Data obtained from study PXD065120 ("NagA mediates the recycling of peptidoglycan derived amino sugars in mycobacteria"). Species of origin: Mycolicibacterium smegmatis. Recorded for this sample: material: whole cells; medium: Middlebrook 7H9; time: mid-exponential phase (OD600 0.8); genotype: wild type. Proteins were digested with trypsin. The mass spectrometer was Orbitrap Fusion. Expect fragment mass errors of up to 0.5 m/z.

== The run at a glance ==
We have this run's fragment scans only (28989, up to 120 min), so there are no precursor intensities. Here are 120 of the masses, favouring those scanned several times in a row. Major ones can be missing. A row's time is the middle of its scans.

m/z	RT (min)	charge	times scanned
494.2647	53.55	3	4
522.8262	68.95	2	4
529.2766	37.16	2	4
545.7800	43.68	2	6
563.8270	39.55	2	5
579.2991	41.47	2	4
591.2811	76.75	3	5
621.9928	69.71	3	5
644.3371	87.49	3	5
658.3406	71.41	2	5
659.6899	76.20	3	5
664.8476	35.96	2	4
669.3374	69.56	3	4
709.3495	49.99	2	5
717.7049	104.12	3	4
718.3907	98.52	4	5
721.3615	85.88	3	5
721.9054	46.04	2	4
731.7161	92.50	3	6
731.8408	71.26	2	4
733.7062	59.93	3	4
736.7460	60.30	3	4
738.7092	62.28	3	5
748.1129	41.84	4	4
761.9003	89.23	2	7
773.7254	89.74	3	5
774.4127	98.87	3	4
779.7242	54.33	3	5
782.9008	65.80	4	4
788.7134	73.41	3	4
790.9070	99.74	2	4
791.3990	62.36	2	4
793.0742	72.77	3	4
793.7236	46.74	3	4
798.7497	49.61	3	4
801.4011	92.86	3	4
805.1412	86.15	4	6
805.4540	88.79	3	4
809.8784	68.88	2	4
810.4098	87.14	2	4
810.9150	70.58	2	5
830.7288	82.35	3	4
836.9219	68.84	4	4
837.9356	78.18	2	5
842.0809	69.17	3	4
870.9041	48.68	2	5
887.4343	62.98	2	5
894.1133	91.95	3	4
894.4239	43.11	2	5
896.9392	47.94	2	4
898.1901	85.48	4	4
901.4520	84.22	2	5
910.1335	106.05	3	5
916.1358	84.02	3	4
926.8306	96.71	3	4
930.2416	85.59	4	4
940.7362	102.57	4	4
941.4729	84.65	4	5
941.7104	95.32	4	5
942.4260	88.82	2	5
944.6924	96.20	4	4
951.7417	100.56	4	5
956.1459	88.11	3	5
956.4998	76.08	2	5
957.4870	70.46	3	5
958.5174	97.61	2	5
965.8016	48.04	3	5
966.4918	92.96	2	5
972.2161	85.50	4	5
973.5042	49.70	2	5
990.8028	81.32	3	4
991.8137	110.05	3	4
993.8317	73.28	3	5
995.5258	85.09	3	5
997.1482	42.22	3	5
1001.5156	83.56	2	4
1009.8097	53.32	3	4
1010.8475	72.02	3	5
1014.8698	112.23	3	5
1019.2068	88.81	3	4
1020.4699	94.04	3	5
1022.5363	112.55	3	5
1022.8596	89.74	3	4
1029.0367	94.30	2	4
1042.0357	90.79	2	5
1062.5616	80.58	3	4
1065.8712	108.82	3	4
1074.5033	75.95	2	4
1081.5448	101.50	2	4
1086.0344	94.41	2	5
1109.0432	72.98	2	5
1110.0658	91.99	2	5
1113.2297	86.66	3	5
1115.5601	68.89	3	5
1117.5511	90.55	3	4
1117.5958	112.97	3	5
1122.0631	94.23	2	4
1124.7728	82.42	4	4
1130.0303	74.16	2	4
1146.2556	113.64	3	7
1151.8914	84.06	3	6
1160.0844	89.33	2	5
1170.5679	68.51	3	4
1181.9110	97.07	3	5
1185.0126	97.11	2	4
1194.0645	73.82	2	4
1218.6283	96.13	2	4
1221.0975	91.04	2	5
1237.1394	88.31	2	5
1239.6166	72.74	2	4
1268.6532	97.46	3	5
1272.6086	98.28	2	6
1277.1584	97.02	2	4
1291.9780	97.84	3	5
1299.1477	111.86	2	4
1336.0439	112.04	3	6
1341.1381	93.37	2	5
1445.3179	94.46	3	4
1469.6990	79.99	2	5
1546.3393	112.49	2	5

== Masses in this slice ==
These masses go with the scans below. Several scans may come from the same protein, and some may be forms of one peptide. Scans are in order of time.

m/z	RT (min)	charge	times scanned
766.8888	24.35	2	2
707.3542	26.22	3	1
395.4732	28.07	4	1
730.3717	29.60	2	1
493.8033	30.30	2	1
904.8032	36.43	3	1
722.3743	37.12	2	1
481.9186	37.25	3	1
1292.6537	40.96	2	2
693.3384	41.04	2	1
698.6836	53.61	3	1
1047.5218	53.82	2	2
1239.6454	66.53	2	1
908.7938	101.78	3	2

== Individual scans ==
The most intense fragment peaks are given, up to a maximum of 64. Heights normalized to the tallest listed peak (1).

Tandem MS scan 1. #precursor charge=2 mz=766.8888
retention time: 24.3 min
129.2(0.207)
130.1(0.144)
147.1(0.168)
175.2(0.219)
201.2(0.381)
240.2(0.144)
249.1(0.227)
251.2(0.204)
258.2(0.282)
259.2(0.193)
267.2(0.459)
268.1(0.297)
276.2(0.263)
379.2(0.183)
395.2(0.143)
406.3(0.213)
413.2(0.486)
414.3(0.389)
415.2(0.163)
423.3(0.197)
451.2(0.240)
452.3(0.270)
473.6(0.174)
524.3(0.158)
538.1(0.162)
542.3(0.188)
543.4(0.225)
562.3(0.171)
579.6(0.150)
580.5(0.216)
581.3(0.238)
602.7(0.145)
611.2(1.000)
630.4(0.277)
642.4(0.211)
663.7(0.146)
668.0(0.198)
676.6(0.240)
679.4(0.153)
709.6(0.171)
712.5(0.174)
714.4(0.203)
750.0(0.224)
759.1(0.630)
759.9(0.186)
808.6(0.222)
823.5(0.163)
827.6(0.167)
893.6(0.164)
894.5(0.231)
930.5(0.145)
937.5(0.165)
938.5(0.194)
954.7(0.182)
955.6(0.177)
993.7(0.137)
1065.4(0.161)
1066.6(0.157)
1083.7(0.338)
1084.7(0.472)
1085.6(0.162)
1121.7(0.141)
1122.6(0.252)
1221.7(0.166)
Ion assignments: 147.1 = y1; 276.2 = y2; 413.2 = y3; 542.3 = y4; 712.5 = y6; 201.2 = b2; 451.2 = b4; 129.2 = y1-H2O; 258.2 = y2-H2O; 395.2 = y3-H2O; 524.3 = y4-H2O; 562.3 = b5-H2O; 423.3 = a4
Sequences that fit:
* EALHEQLAVEHEK | very high

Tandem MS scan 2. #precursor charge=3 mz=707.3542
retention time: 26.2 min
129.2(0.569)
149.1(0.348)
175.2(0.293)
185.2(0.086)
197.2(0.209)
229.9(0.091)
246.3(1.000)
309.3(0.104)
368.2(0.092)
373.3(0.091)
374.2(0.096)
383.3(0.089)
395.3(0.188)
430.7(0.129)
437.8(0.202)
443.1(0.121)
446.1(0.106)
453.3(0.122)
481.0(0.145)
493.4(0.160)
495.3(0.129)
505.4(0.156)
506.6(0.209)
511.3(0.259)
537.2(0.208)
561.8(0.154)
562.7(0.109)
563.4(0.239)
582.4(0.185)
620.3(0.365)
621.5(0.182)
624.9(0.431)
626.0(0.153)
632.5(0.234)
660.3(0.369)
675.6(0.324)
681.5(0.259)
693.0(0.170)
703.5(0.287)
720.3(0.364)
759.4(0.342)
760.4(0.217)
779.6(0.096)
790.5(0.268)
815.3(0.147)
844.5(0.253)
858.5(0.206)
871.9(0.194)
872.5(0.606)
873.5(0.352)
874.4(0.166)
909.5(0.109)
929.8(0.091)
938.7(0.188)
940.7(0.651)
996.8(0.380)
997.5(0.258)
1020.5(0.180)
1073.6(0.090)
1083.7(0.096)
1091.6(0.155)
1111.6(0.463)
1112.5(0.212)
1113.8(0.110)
Ion assignments: 175.2 = y1; 374.2 = y3; 511.3 = y4; 582.4 = y5; 681.5 = y6; 1111.6 = y10; 624.9 = y11++; 373.3 = b3; 660.3 = b6; 759.4 = b7; 872.5 = b8; 505.4 = b9++; 620.3 = b11++; 720.3 = b13++; 909.5 = b17++; 844.5 = a8; 760.4 = b7 13C; 873.5 = b8 13C; 1112.5 = y10 13C
Sequences that fit:
* TRDSSLVIHDDAEVAHAQR | very high

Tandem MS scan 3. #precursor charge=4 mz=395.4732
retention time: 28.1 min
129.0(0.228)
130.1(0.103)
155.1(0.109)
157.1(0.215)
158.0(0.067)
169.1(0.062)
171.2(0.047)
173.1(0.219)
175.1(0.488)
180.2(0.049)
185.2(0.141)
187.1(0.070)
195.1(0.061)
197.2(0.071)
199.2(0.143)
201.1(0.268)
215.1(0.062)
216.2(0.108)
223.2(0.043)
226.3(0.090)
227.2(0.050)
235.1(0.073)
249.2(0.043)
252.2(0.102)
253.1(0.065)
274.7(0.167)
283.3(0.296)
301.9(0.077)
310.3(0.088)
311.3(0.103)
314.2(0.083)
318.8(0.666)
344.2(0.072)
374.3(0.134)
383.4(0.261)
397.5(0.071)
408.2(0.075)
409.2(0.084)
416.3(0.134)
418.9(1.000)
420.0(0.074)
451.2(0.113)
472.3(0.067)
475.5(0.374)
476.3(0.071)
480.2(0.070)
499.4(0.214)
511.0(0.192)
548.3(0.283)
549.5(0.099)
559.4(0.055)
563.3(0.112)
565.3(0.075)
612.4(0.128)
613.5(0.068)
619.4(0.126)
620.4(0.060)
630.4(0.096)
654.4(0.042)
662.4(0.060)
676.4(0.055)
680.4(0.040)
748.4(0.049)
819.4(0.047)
Ion assignments: 175.1 = y1; 565.3 = y4; 283.3 = y4++; 318.8 = y5++; 383.4 = y6++; 418.9 = y7++; 475.5 = y8++; 511.0 = y9++; 216.2 = b2; 559.4 = b5; 630.4 = b6; 472.3 = b9++; 314.2 = y2-NH3; 451.2 = y3-NH3; 548.3 = y4-NH3; 619.4 = y5-NH3; 748.4 = y6-NH3; 199.2 = b2-NH3; 612.4 = b6-H2O; 311.3 = b3-H2O or y8-H2O+++; 549.5 = y4-NH3 13C; 613.5 = b6-H2O 13C; 620.4 = y5-NH3 13C
Sequences that fit:
* SKLTEALAEAPHRR | very high

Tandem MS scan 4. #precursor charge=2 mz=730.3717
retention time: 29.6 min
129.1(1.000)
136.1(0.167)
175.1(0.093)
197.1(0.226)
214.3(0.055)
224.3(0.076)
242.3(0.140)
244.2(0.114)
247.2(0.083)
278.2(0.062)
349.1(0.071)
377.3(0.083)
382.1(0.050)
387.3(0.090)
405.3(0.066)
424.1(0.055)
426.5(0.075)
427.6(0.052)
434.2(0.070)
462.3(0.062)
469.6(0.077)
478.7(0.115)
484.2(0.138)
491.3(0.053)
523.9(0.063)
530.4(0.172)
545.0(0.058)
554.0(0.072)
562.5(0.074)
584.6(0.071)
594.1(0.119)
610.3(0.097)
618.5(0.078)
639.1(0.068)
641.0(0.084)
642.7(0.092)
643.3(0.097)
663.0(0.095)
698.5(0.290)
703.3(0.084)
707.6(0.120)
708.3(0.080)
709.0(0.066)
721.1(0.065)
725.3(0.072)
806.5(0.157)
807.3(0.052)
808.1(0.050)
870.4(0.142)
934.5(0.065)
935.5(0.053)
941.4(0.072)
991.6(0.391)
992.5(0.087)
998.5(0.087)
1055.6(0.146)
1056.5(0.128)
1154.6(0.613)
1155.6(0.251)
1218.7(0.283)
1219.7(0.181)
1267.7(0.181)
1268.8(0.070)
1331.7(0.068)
Ion assignments: 175.1 = y1; 594.1 = y5; 707.6 = y6; 870.4 = y7; 941.4 = y8; 998.5 = y9; 1055.6 = y10; 1218.7 = y11; 610.3 = y11++; 1331.7 = y12; 242.3 = b2; 405.3 = b3; 462.3 = b4; 244.2 = y2-H2O; 224.3 = b2-H2O; 387.3 = b3-H2O; 1267.7 = b12-H2O; 214.3 = a2; 377.3 = a3; 136.1 = immonium Y; 1219.7 = y11 13C
Sequences that fit:
* KIYGGAYIAM[+15.9949]NSR | very high

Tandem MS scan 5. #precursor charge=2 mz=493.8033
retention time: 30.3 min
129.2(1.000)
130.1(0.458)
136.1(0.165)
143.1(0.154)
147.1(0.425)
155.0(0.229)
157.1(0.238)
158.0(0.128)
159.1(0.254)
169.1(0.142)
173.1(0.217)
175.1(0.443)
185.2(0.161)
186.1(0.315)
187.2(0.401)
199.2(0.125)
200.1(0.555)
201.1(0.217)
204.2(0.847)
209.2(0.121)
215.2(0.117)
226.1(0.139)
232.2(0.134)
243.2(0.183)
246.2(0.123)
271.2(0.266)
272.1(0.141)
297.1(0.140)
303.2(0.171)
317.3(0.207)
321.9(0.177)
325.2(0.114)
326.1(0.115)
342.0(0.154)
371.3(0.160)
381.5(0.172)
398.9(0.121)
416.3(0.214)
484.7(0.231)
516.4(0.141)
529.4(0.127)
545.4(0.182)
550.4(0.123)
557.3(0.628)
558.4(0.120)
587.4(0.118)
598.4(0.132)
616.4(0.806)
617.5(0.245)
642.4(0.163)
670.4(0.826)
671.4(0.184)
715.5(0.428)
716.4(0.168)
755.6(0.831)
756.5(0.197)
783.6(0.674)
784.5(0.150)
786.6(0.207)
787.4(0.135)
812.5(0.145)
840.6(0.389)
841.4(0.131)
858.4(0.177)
Ion assignments: 175.1 = y1; 232.2 = y2; 303.2 = y3; 616.4 = y6; 858.4 = y8; 371.3 = b3; 755.6 = b7; 812.5 = b8; 215.2 = y2-NH3; 617.5 = y6 13C; 756.5 = b7 13C
Sequences that fit:
* KELITVAGR | high

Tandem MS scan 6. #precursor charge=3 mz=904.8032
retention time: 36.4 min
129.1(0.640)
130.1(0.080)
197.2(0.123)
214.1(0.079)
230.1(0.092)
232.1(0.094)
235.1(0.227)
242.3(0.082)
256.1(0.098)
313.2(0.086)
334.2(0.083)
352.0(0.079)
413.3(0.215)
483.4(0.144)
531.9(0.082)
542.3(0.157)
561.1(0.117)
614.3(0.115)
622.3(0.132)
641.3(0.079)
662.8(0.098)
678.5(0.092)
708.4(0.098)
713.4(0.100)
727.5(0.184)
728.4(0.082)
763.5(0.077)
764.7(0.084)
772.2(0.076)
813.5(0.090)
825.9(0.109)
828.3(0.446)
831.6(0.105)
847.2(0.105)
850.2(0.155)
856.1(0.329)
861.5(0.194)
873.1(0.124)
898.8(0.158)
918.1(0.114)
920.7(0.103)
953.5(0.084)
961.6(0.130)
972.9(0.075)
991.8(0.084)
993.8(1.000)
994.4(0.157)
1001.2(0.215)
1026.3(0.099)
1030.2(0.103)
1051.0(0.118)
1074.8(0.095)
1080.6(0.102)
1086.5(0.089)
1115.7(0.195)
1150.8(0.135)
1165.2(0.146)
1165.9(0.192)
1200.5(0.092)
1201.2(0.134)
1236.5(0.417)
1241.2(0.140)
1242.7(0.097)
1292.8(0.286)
Ion assignments: 413.3 = y3; 542.3 = y4; 641.3 = y5; 953.5 = y8; 993.8 = y17++; 1051.0 = y18++; 1115.7 = y19++; 1165.2 = y20++; 1200.5 = y21++; 1236.5 = y22++; 1292.8 = y23++; 313.2 = b3; 483.4 = b5; 727.5 = b7; 1001.2 = b18++; 1086.5 = b20++; 1150.8 = b21++; 856.1 = b23+++; 129.1 = y1-H2O; 214.1 = a2; 242.3 = b2 or b5++; 728.4 = b7 13C
Sequences that fit:
* KLAAVEDPAEREALHEQLAVEHEK | very high

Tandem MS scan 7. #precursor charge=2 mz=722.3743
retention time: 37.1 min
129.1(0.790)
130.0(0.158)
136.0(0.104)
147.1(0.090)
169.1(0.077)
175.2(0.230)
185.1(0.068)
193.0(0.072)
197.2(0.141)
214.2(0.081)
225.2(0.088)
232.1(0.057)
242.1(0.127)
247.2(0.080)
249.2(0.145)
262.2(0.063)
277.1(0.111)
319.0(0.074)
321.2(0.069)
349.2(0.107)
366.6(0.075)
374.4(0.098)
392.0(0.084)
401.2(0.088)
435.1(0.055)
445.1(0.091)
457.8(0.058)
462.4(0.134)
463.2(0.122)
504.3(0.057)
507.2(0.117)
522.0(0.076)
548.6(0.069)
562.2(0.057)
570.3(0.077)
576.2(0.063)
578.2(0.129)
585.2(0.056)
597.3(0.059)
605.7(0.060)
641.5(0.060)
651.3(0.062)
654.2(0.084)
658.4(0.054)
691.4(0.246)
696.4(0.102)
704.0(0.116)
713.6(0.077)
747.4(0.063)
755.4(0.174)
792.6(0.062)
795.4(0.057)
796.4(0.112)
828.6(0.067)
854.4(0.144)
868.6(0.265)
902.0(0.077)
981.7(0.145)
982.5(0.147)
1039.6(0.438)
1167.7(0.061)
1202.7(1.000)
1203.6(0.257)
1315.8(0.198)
Compared with scan 4, the neutral mass is about 15.99 Da lighter. Shared peaks include that scan's b4 and y1. Moved by the same mass: scan 4's y5 to 578.2, y6 to 691.4, y7 to 854.4, y9 to 982.5, y10 to 1039.6.
Ion assignments: 175.2 = y1; 262.2 = y2; 507.2 = y4; 578.2 = y5; 691.4 = y6; 854.4 = y7; 982.5 = y9; 1039.6 = y10; 1202.7 = y11; 1315.8 = y12; 658.4 = y12++; 462.4 = b4; 225.2 = b2-NH3; 214.2 = a2; 713.6 = parent-H2O++; 136.0 = immonium Y; 1203.6 = y11 13C
Sequences that fit:
* KIYGGAYIAMNSR | very high

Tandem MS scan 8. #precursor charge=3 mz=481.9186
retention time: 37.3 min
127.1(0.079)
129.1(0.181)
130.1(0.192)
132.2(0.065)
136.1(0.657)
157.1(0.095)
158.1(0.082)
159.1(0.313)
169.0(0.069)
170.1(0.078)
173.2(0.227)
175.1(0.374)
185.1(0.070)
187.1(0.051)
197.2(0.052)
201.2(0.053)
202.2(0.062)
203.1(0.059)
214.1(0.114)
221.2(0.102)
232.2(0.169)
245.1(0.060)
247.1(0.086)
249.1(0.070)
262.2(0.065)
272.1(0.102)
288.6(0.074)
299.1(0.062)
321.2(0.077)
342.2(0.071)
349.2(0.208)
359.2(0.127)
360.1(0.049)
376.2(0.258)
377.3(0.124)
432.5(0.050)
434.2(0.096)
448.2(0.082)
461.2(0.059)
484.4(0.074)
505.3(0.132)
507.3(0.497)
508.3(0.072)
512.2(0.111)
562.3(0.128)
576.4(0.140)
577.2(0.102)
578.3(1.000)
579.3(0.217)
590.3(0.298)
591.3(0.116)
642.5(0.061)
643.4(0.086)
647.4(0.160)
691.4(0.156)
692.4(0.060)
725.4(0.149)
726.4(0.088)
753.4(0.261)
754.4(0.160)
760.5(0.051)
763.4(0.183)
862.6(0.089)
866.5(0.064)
The same neutral mass as scan 7, in a different charge state and at about the same time. Shared peaks include scan 7's y1, y2, y4, y5 and y6.
Ion assignments: 175.1 = y1; 262.2 = y2; 376.2 = y3; 507.3 = y4; 578.3 = y5; 691.4 = y6; 590.3 = b6; 753.4 = b7; 866.5 = b8; 157.1 = y1-H2O; 359.2 = y3-NH3; 214.1 = a2; 136.1 = immonium Y; 508.3 = y4 13C; 579.3 = y5 13C; 591.3 = b6 13C; 692.4 = y6 13C; 754.4 = b7 13C
Sequences that fit:
* KIYGGAYIAMNSR | very high

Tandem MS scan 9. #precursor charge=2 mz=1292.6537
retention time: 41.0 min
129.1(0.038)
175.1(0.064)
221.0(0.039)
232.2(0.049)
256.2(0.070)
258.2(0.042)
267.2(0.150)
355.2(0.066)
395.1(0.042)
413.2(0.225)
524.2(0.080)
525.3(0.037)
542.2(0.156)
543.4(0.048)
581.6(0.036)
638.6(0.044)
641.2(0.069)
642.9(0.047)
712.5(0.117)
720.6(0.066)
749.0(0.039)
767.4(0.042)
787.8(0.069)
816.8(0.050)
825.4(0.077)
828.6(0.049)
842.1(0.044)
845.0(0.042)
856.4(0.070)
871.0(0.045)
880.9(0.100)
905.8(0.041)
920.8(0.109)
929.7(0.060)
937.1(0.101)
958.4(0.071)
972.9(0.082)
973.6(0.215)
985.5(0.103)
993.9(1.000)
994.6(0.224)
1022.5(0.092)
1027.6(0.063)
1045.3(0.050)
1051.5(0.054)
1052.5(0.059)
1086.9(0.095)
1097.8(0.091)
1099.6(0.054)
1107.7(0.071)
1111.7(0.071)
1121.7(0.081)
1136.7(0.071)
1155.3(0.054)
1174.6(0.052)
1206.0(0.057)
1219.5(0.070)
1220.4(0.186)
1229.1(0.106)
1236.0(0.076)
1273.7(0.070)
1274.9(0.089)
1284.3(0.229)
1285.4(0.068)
Against scan 6, this peptide measures about 128.09 Da lighter. The peaks in common include that scan's y3, y4, y5 and y17++. Shifted by that mass, divided by the ion's charge: that scan's b5 to 355.2 (b4 here), b18++ to 937.1 (b17++ here), y8 to 825.4 (y7 here).
Ion assignments: 413.2 = y3; 542.2 = y4; 641.2 = y5; 712.5 = y6; 825.4 = y7; 1219.5 = y10; 845.0 = y14++; 993.9 = y17++; 256.2 = b3; 355.2 = b4; 767.4 = b8; 1052.5 = b10; 937.1 = b17++; 129.1 = y1-H2O; 258.2 = y2-H2O; 395.1 = y3-H2O; 524.2 = y4-H2O; 543.4 = y4 13C
Sequences that fit:
* LAAVEDPAEREALHEQLAVEHEK | very high

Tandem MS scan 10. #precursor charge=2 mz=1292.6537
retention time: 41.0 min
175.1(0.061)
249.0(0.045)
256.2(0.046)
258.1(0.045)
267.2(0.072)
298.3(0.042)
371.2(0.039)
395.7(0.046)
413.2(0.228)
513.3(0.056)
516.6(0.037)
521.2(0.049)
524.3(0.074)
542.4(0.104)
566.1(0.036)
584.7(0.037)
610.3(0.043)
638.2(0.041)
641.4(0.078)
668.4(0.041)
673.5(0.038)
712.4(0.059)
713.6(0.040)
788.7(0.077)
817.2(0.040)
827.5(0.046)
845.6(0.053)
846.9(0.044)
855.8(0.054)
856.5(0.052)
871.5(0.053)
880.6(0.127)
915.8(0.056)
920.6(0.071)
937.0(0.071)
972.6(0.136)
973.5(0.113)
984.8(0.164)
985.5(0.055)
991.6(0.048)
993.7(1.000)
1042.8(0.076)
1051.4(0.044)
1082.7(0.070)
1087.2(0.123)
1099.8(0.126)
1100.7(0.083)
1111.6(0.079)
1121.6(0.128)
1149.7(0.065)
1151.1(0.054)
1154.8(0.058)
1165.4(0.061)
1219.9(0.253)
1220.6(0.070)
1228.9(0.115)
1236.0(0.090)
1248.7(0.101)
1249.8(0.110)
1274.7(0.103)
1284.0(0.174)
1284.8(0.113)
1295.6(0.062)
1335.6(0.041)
Same precursor as scan 9 and at about the same time. Recurring here: scan 9's b3, y3, y4, y5, y6 and y17++.
Ion assignments: 413.2 = y3; 542.4 = y4; 641.4 = y5; 712.4 = y6; 1082.7 = y9; 993.7 = y17++; 1165.4 = y20++; 256.2 = b3; 880.6 = b16++; 972.6 = b18++; 258.1 = y2-H2O; 524.3 = y4-H2O; 984.8 = y17-H2O++; 668.4 = a7; 1219.9 = y10 or b22++; 1284.0 = parent-H2O++
Sequences that fit:
* LAAVEDPAEREALHEQLAVEHEK | very high

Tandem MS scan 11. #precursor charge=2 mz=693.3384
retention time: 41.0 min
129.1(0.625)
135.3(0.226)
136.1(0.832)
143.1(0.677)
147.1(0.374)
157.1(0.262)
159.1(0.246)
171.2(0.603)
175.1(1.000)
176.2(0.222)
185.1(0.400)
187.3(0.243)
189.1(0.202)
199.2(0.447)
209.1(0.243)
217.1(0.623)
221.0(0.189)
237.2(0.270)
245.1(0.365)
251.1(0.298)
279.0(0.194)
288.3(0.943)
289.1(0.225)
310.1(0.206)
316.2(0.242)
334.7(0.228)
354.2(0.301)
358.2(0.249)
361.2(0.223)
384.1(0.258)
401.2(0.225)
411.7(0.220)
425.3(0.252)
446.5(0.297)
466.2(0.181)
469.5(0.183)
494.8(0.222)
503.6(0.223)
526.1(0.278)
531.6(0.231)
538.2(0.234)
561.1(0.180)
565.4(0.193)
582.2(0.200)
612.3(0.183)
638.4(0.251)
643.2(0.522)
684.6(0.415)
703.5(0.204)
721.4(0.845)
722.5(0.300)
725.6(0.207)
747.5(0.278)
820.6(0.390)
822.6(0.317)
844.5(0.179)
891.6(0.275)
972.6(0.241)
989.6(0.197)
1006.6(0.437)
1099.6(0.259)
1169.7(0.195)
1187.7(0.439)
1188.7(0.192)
Ion assignments: 175.1 = y1; 565.4 = y4; 721.4 = y6; 361.2 = y6++; 820.6 = y7; 891.6 = y8; 446.5 = y8++; 1006.6 = y9; 1169.7 = y10; 217.1 = b2; 157.1 = y1-H2O; 199.2 = b2-H2O; 189.1 = a2; 684.6 = parent-H2O++; 136.1 = immonium Y; 722.5 = y6 13C
Sequences that fit:
* SEYDAVGVKFDR | very high

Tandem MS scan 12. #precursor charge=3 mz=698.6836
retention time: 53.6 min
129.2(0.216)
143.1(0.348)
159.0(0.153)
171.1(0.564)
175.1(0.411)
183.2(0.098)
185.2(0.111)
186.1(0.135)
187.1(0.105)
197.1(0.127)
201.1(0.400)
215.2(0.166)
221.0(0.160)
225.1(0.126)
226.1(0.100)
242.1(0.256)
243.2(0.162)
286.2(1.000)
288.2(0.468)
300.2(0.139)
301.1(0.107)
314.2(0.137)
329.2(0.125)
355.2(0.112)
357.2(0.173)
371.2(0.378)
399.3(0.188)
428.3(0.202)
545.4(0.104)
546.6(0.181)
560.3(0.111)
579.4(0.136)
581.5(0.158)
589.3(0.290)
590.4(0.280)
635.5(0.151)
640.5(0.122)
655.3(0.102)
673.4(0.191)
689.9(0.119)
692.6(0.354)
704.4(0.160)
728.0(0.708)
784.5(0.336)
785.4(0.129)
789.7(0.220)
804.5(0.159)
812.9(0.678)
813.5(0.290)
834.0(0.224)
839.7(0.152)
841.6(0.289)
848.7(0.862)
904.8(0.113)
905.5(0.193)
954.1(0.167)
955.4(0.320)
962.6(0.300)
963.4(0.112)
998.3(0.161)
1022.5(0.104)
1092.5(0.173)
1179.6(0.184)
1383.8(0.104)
Ion assignments: 175.1 = y1; 288.2 = y2; 589.3 = y5; 704.4 = y6; 955.4 = y8; 1092.5 = y9; 1179.6 = y10; 1383.8 = y12; 728.0 = y13++; 784.5 = y14++; 812.9 = y15++; 848.7 = y16++; 904.8 = y17++; 962.6 = y18++; 998.3 = y19++; 171.1 = b2; 286.2 = b3; 399.3 = b4; 143.1 = a2; 371.2 = a4; 839.7 = b17++ or y16-H2O++
Sequences that fit:
* VADIAGLAGFSHNHDATEIR | very high

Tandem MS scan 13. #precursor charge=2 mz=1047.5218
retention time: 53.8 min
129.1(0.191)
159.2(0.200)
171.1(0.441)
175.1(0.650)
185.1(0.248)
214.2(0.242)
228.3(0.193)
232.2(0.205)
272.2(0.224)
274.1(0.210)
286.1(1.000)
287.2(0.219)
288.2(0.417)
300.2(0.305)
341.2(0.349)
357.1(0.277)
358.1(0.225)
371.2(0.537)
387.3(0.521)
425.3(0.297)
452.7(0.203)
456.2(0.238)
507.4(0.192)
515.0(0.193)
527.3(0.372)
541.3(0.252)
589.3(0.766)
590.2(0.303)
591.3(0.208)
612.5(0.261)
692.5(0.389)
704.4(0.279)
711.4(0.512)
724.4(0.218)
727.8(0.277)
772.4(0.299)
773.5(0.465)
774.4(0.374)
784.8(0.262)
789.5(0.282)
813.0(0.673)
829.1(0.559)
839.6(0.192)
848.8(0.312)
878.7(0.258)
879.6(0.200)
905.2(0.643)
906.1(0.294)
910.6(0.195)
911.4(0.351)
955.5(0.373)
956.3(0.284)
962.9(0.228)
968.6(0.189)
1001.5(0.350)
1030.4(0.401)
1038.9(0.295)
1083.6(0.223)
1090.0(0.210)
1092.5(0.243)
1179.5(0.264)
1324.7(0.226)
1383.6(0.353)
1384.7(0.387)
The same neutral mass as scan 12, in a different charge state and at about the same time. The peaks in common include that scan's y6, y8, y9, y10, y12, y13++, y15++ and y17++.
Ion assignments: 175.1 = y1; 288.2 = y2; 589.3 = y5; 704.4 = y6; 955.5 = y8; 1092.5 = y9; 1179.5 = y10; 1383.6 = y12; 692.5 = y12++; 727.8 = y13++; 813.0 = y15++; 905.2 = y17++; 171.1 = b2; 286.1 = b3; 527.3 = b6; 711.4 = b8; 371.2 = a4; 839.6 = b17++ or y16-H2O++; 1038.9 = parent-H2O++; 590.2 = y5 13C; 956.3 = y8 13C
Sequences that fit:
* VADIAGLAGFSHNHDATEIR | very high

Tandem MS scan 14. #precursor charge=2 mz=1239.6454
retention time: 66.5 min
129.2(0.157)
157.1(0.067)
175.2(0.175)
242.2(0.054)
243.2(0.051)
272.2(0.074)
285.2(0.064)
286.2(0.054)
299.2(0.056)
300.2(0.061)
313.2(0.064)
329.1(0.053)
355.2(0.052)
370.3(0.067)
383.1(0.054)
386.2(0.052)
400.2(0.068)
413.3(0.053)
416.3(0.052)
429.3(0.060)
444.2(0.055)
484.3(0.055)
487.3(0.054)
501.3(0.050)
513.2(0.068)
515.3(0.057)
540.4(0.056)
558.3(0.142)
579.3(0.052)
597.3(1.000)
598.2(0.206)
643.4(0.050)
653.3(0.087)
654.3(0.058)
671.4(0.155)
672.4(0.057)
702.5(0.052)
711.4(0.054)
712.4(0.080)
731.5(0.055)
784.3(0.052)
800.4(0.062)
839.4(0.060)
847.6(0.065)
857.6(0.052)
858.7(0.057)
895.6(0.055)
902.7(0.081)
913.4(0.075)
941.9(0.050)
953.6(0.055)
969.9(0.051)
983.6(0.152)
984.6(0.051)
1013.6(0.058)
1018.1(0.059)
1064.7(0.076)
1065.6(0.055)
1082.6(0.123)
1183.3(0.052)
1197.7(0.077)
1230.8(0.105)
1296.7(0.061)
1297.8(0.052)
Ion assignments: 175.2 = y1; 413.3 = y3; 597.3 = y5; 712.4 = y6; 953.6 = y8; 1082.6 = y9; 1197.7 = y10; 1296.7 = y11; 983.6 = y18++; 1183.3 = y23++; 242.2 = b3; 299.2 = b4; 513.2 = b6; 671.4 = b8; 784.3 = b9; 913.4 = b10; 579.3 = y5-H2O; 1064.7 = y9-H2O; 653.3 = b8-H2O; 370.3 = a5; 643.4 = a8; 1230.8 = parent-H2O++; 598.2 = y5 13C; 672.4 = b8 13C; 1297.8 = y11 13C
Sequences that fit:
* IAGGVDSAIEIGVVDEKIDPSHTR | very high

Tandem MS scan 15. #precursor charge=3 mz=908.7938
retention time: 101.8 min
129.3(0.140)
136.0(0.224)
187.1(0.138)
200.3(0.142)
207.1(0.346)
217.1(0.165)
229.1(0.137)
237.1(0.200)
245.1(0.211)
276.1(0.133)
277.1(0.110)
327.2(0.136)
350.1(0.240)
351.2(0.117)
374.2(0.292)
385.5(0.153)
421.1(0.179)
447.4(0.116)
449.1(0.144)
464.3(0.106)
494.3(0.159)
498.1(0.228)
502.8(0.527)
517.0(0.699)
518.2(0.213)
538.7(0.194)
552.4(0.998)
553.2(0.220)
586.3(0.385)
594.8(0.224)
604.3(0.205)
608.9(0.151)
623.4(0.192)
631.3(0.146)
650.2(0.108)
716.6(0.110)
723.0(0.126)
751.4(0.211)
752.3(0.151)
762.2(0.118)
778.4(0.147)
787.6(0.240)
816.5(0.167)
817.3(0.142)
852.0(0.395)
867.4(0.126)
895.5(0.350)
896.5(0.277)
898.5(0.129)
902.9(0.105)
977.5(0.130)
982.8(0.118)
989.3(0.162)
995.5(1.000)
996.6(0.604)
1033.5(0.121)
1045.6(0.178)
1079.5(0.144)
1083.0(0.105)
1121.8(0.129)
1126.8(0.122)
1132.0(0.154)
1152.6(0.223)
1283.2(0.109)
Ion assignments: 751.4 = y6; 898.5 = y7; 995.5 = y8; 350.1 = b3; 586.3 = b5; 895.5 = b8; 517.0 = b9++; 552.4 = b10++; 608.9 = b11++; 723.0 = b13++; 787.6 = b14++; 604.3 = y5-H2O; 977.5 = y8-H2O; 217.1 = b2-H2O; 207.1 = a2; 778.4 = b7-H2O or b14-H2O++; 902.9 = parent-H2O+++; 136.0 = immonium Y; 996.6 = y8 13C
Sequences that fit:
* AYDVHPLVHALLDEGVPFEEFQAK | very high

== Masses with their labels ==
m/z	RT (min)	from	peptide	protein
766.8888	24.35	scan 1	EALHEQLAVEHEK	Propionyl-CoA carboxylase beta chain (A0R0B6)
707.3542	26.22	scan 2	TRDSSLVIHDDAEVAHAQR	mbtM
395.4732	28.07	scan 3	SKLTEALAEAPHRR	Propionyl-CoA carboxylase beta chain (A0R0B6)
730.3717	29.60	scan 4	KIYGGAYIAM[+15.9949]NSR	Propionyl-CoA carboxylase beta chain (A0R0B6)
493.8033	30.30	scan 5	KELITVAGR	mbtM
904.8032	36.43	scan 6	KLAAVEDPAEREALHEQLAVEHEK	Propionyl-CoA carboxylase beta chain (A0R0B6)
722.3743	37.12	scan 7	KIYGGAYIAMNSR	Propionyl-CoA carboxylase beta chain (A0R0B6)
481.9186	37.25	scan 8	KIYGGAYIAMNSR	Propionyl-CoA carboxylase beta chain (A0R0B6)
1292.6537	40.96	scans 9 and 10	LAAVEDPAEREALHEQLAVEHEK	Propionyl-CoA carboxylase beta chain (A0R0B6)
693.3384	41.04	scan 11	SEYDAVGVKFDR	Oxidoreductase (I7G6S5)
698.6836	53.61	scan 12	VADIAGLAGFSHNHDATEIR	Oxidoreductase (I7G6S5)
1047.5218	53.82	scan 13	VADIAGLAGFSHNHDATEIR	Oxidoreductase (I7G6S5)
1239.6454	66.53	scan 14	IAGGVDSAIEIGVVDEKIDPSHTR	Propionyl-CoA carboxylase beta chain (A0R0B6)
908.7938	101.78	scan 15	AYDVHPLVHALLDEGVPFEEFQAK	Propionyl-CoA carboxylase beta chain (A0R0B6)

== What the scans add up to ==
- Scans 1, 3, 4, 6, 7, 8, 9, 10, 14 and 15: 7 peptides of Propionyl-CoA carboxylase beta chain (MSMEG_4329, A0R0B6). These scans cover residues 241-264, 362-374 and 405-466 of its 474 residues.
- Scans 2 and 5: 2 peptides of Medium/long-chain-fatty-acid--[acyl-carrier-protein] ligase MbtM (mbtM, A0QUA1). These scans cover residues 123-141 and 419-427 of its 526 residues.
- Scans 11, 12 and 13: 2 peptides of Oxidoreductase (MSMEI_2458, I7G6S5). These scans cover residues 109-120 and 186-205 of its 319 residues.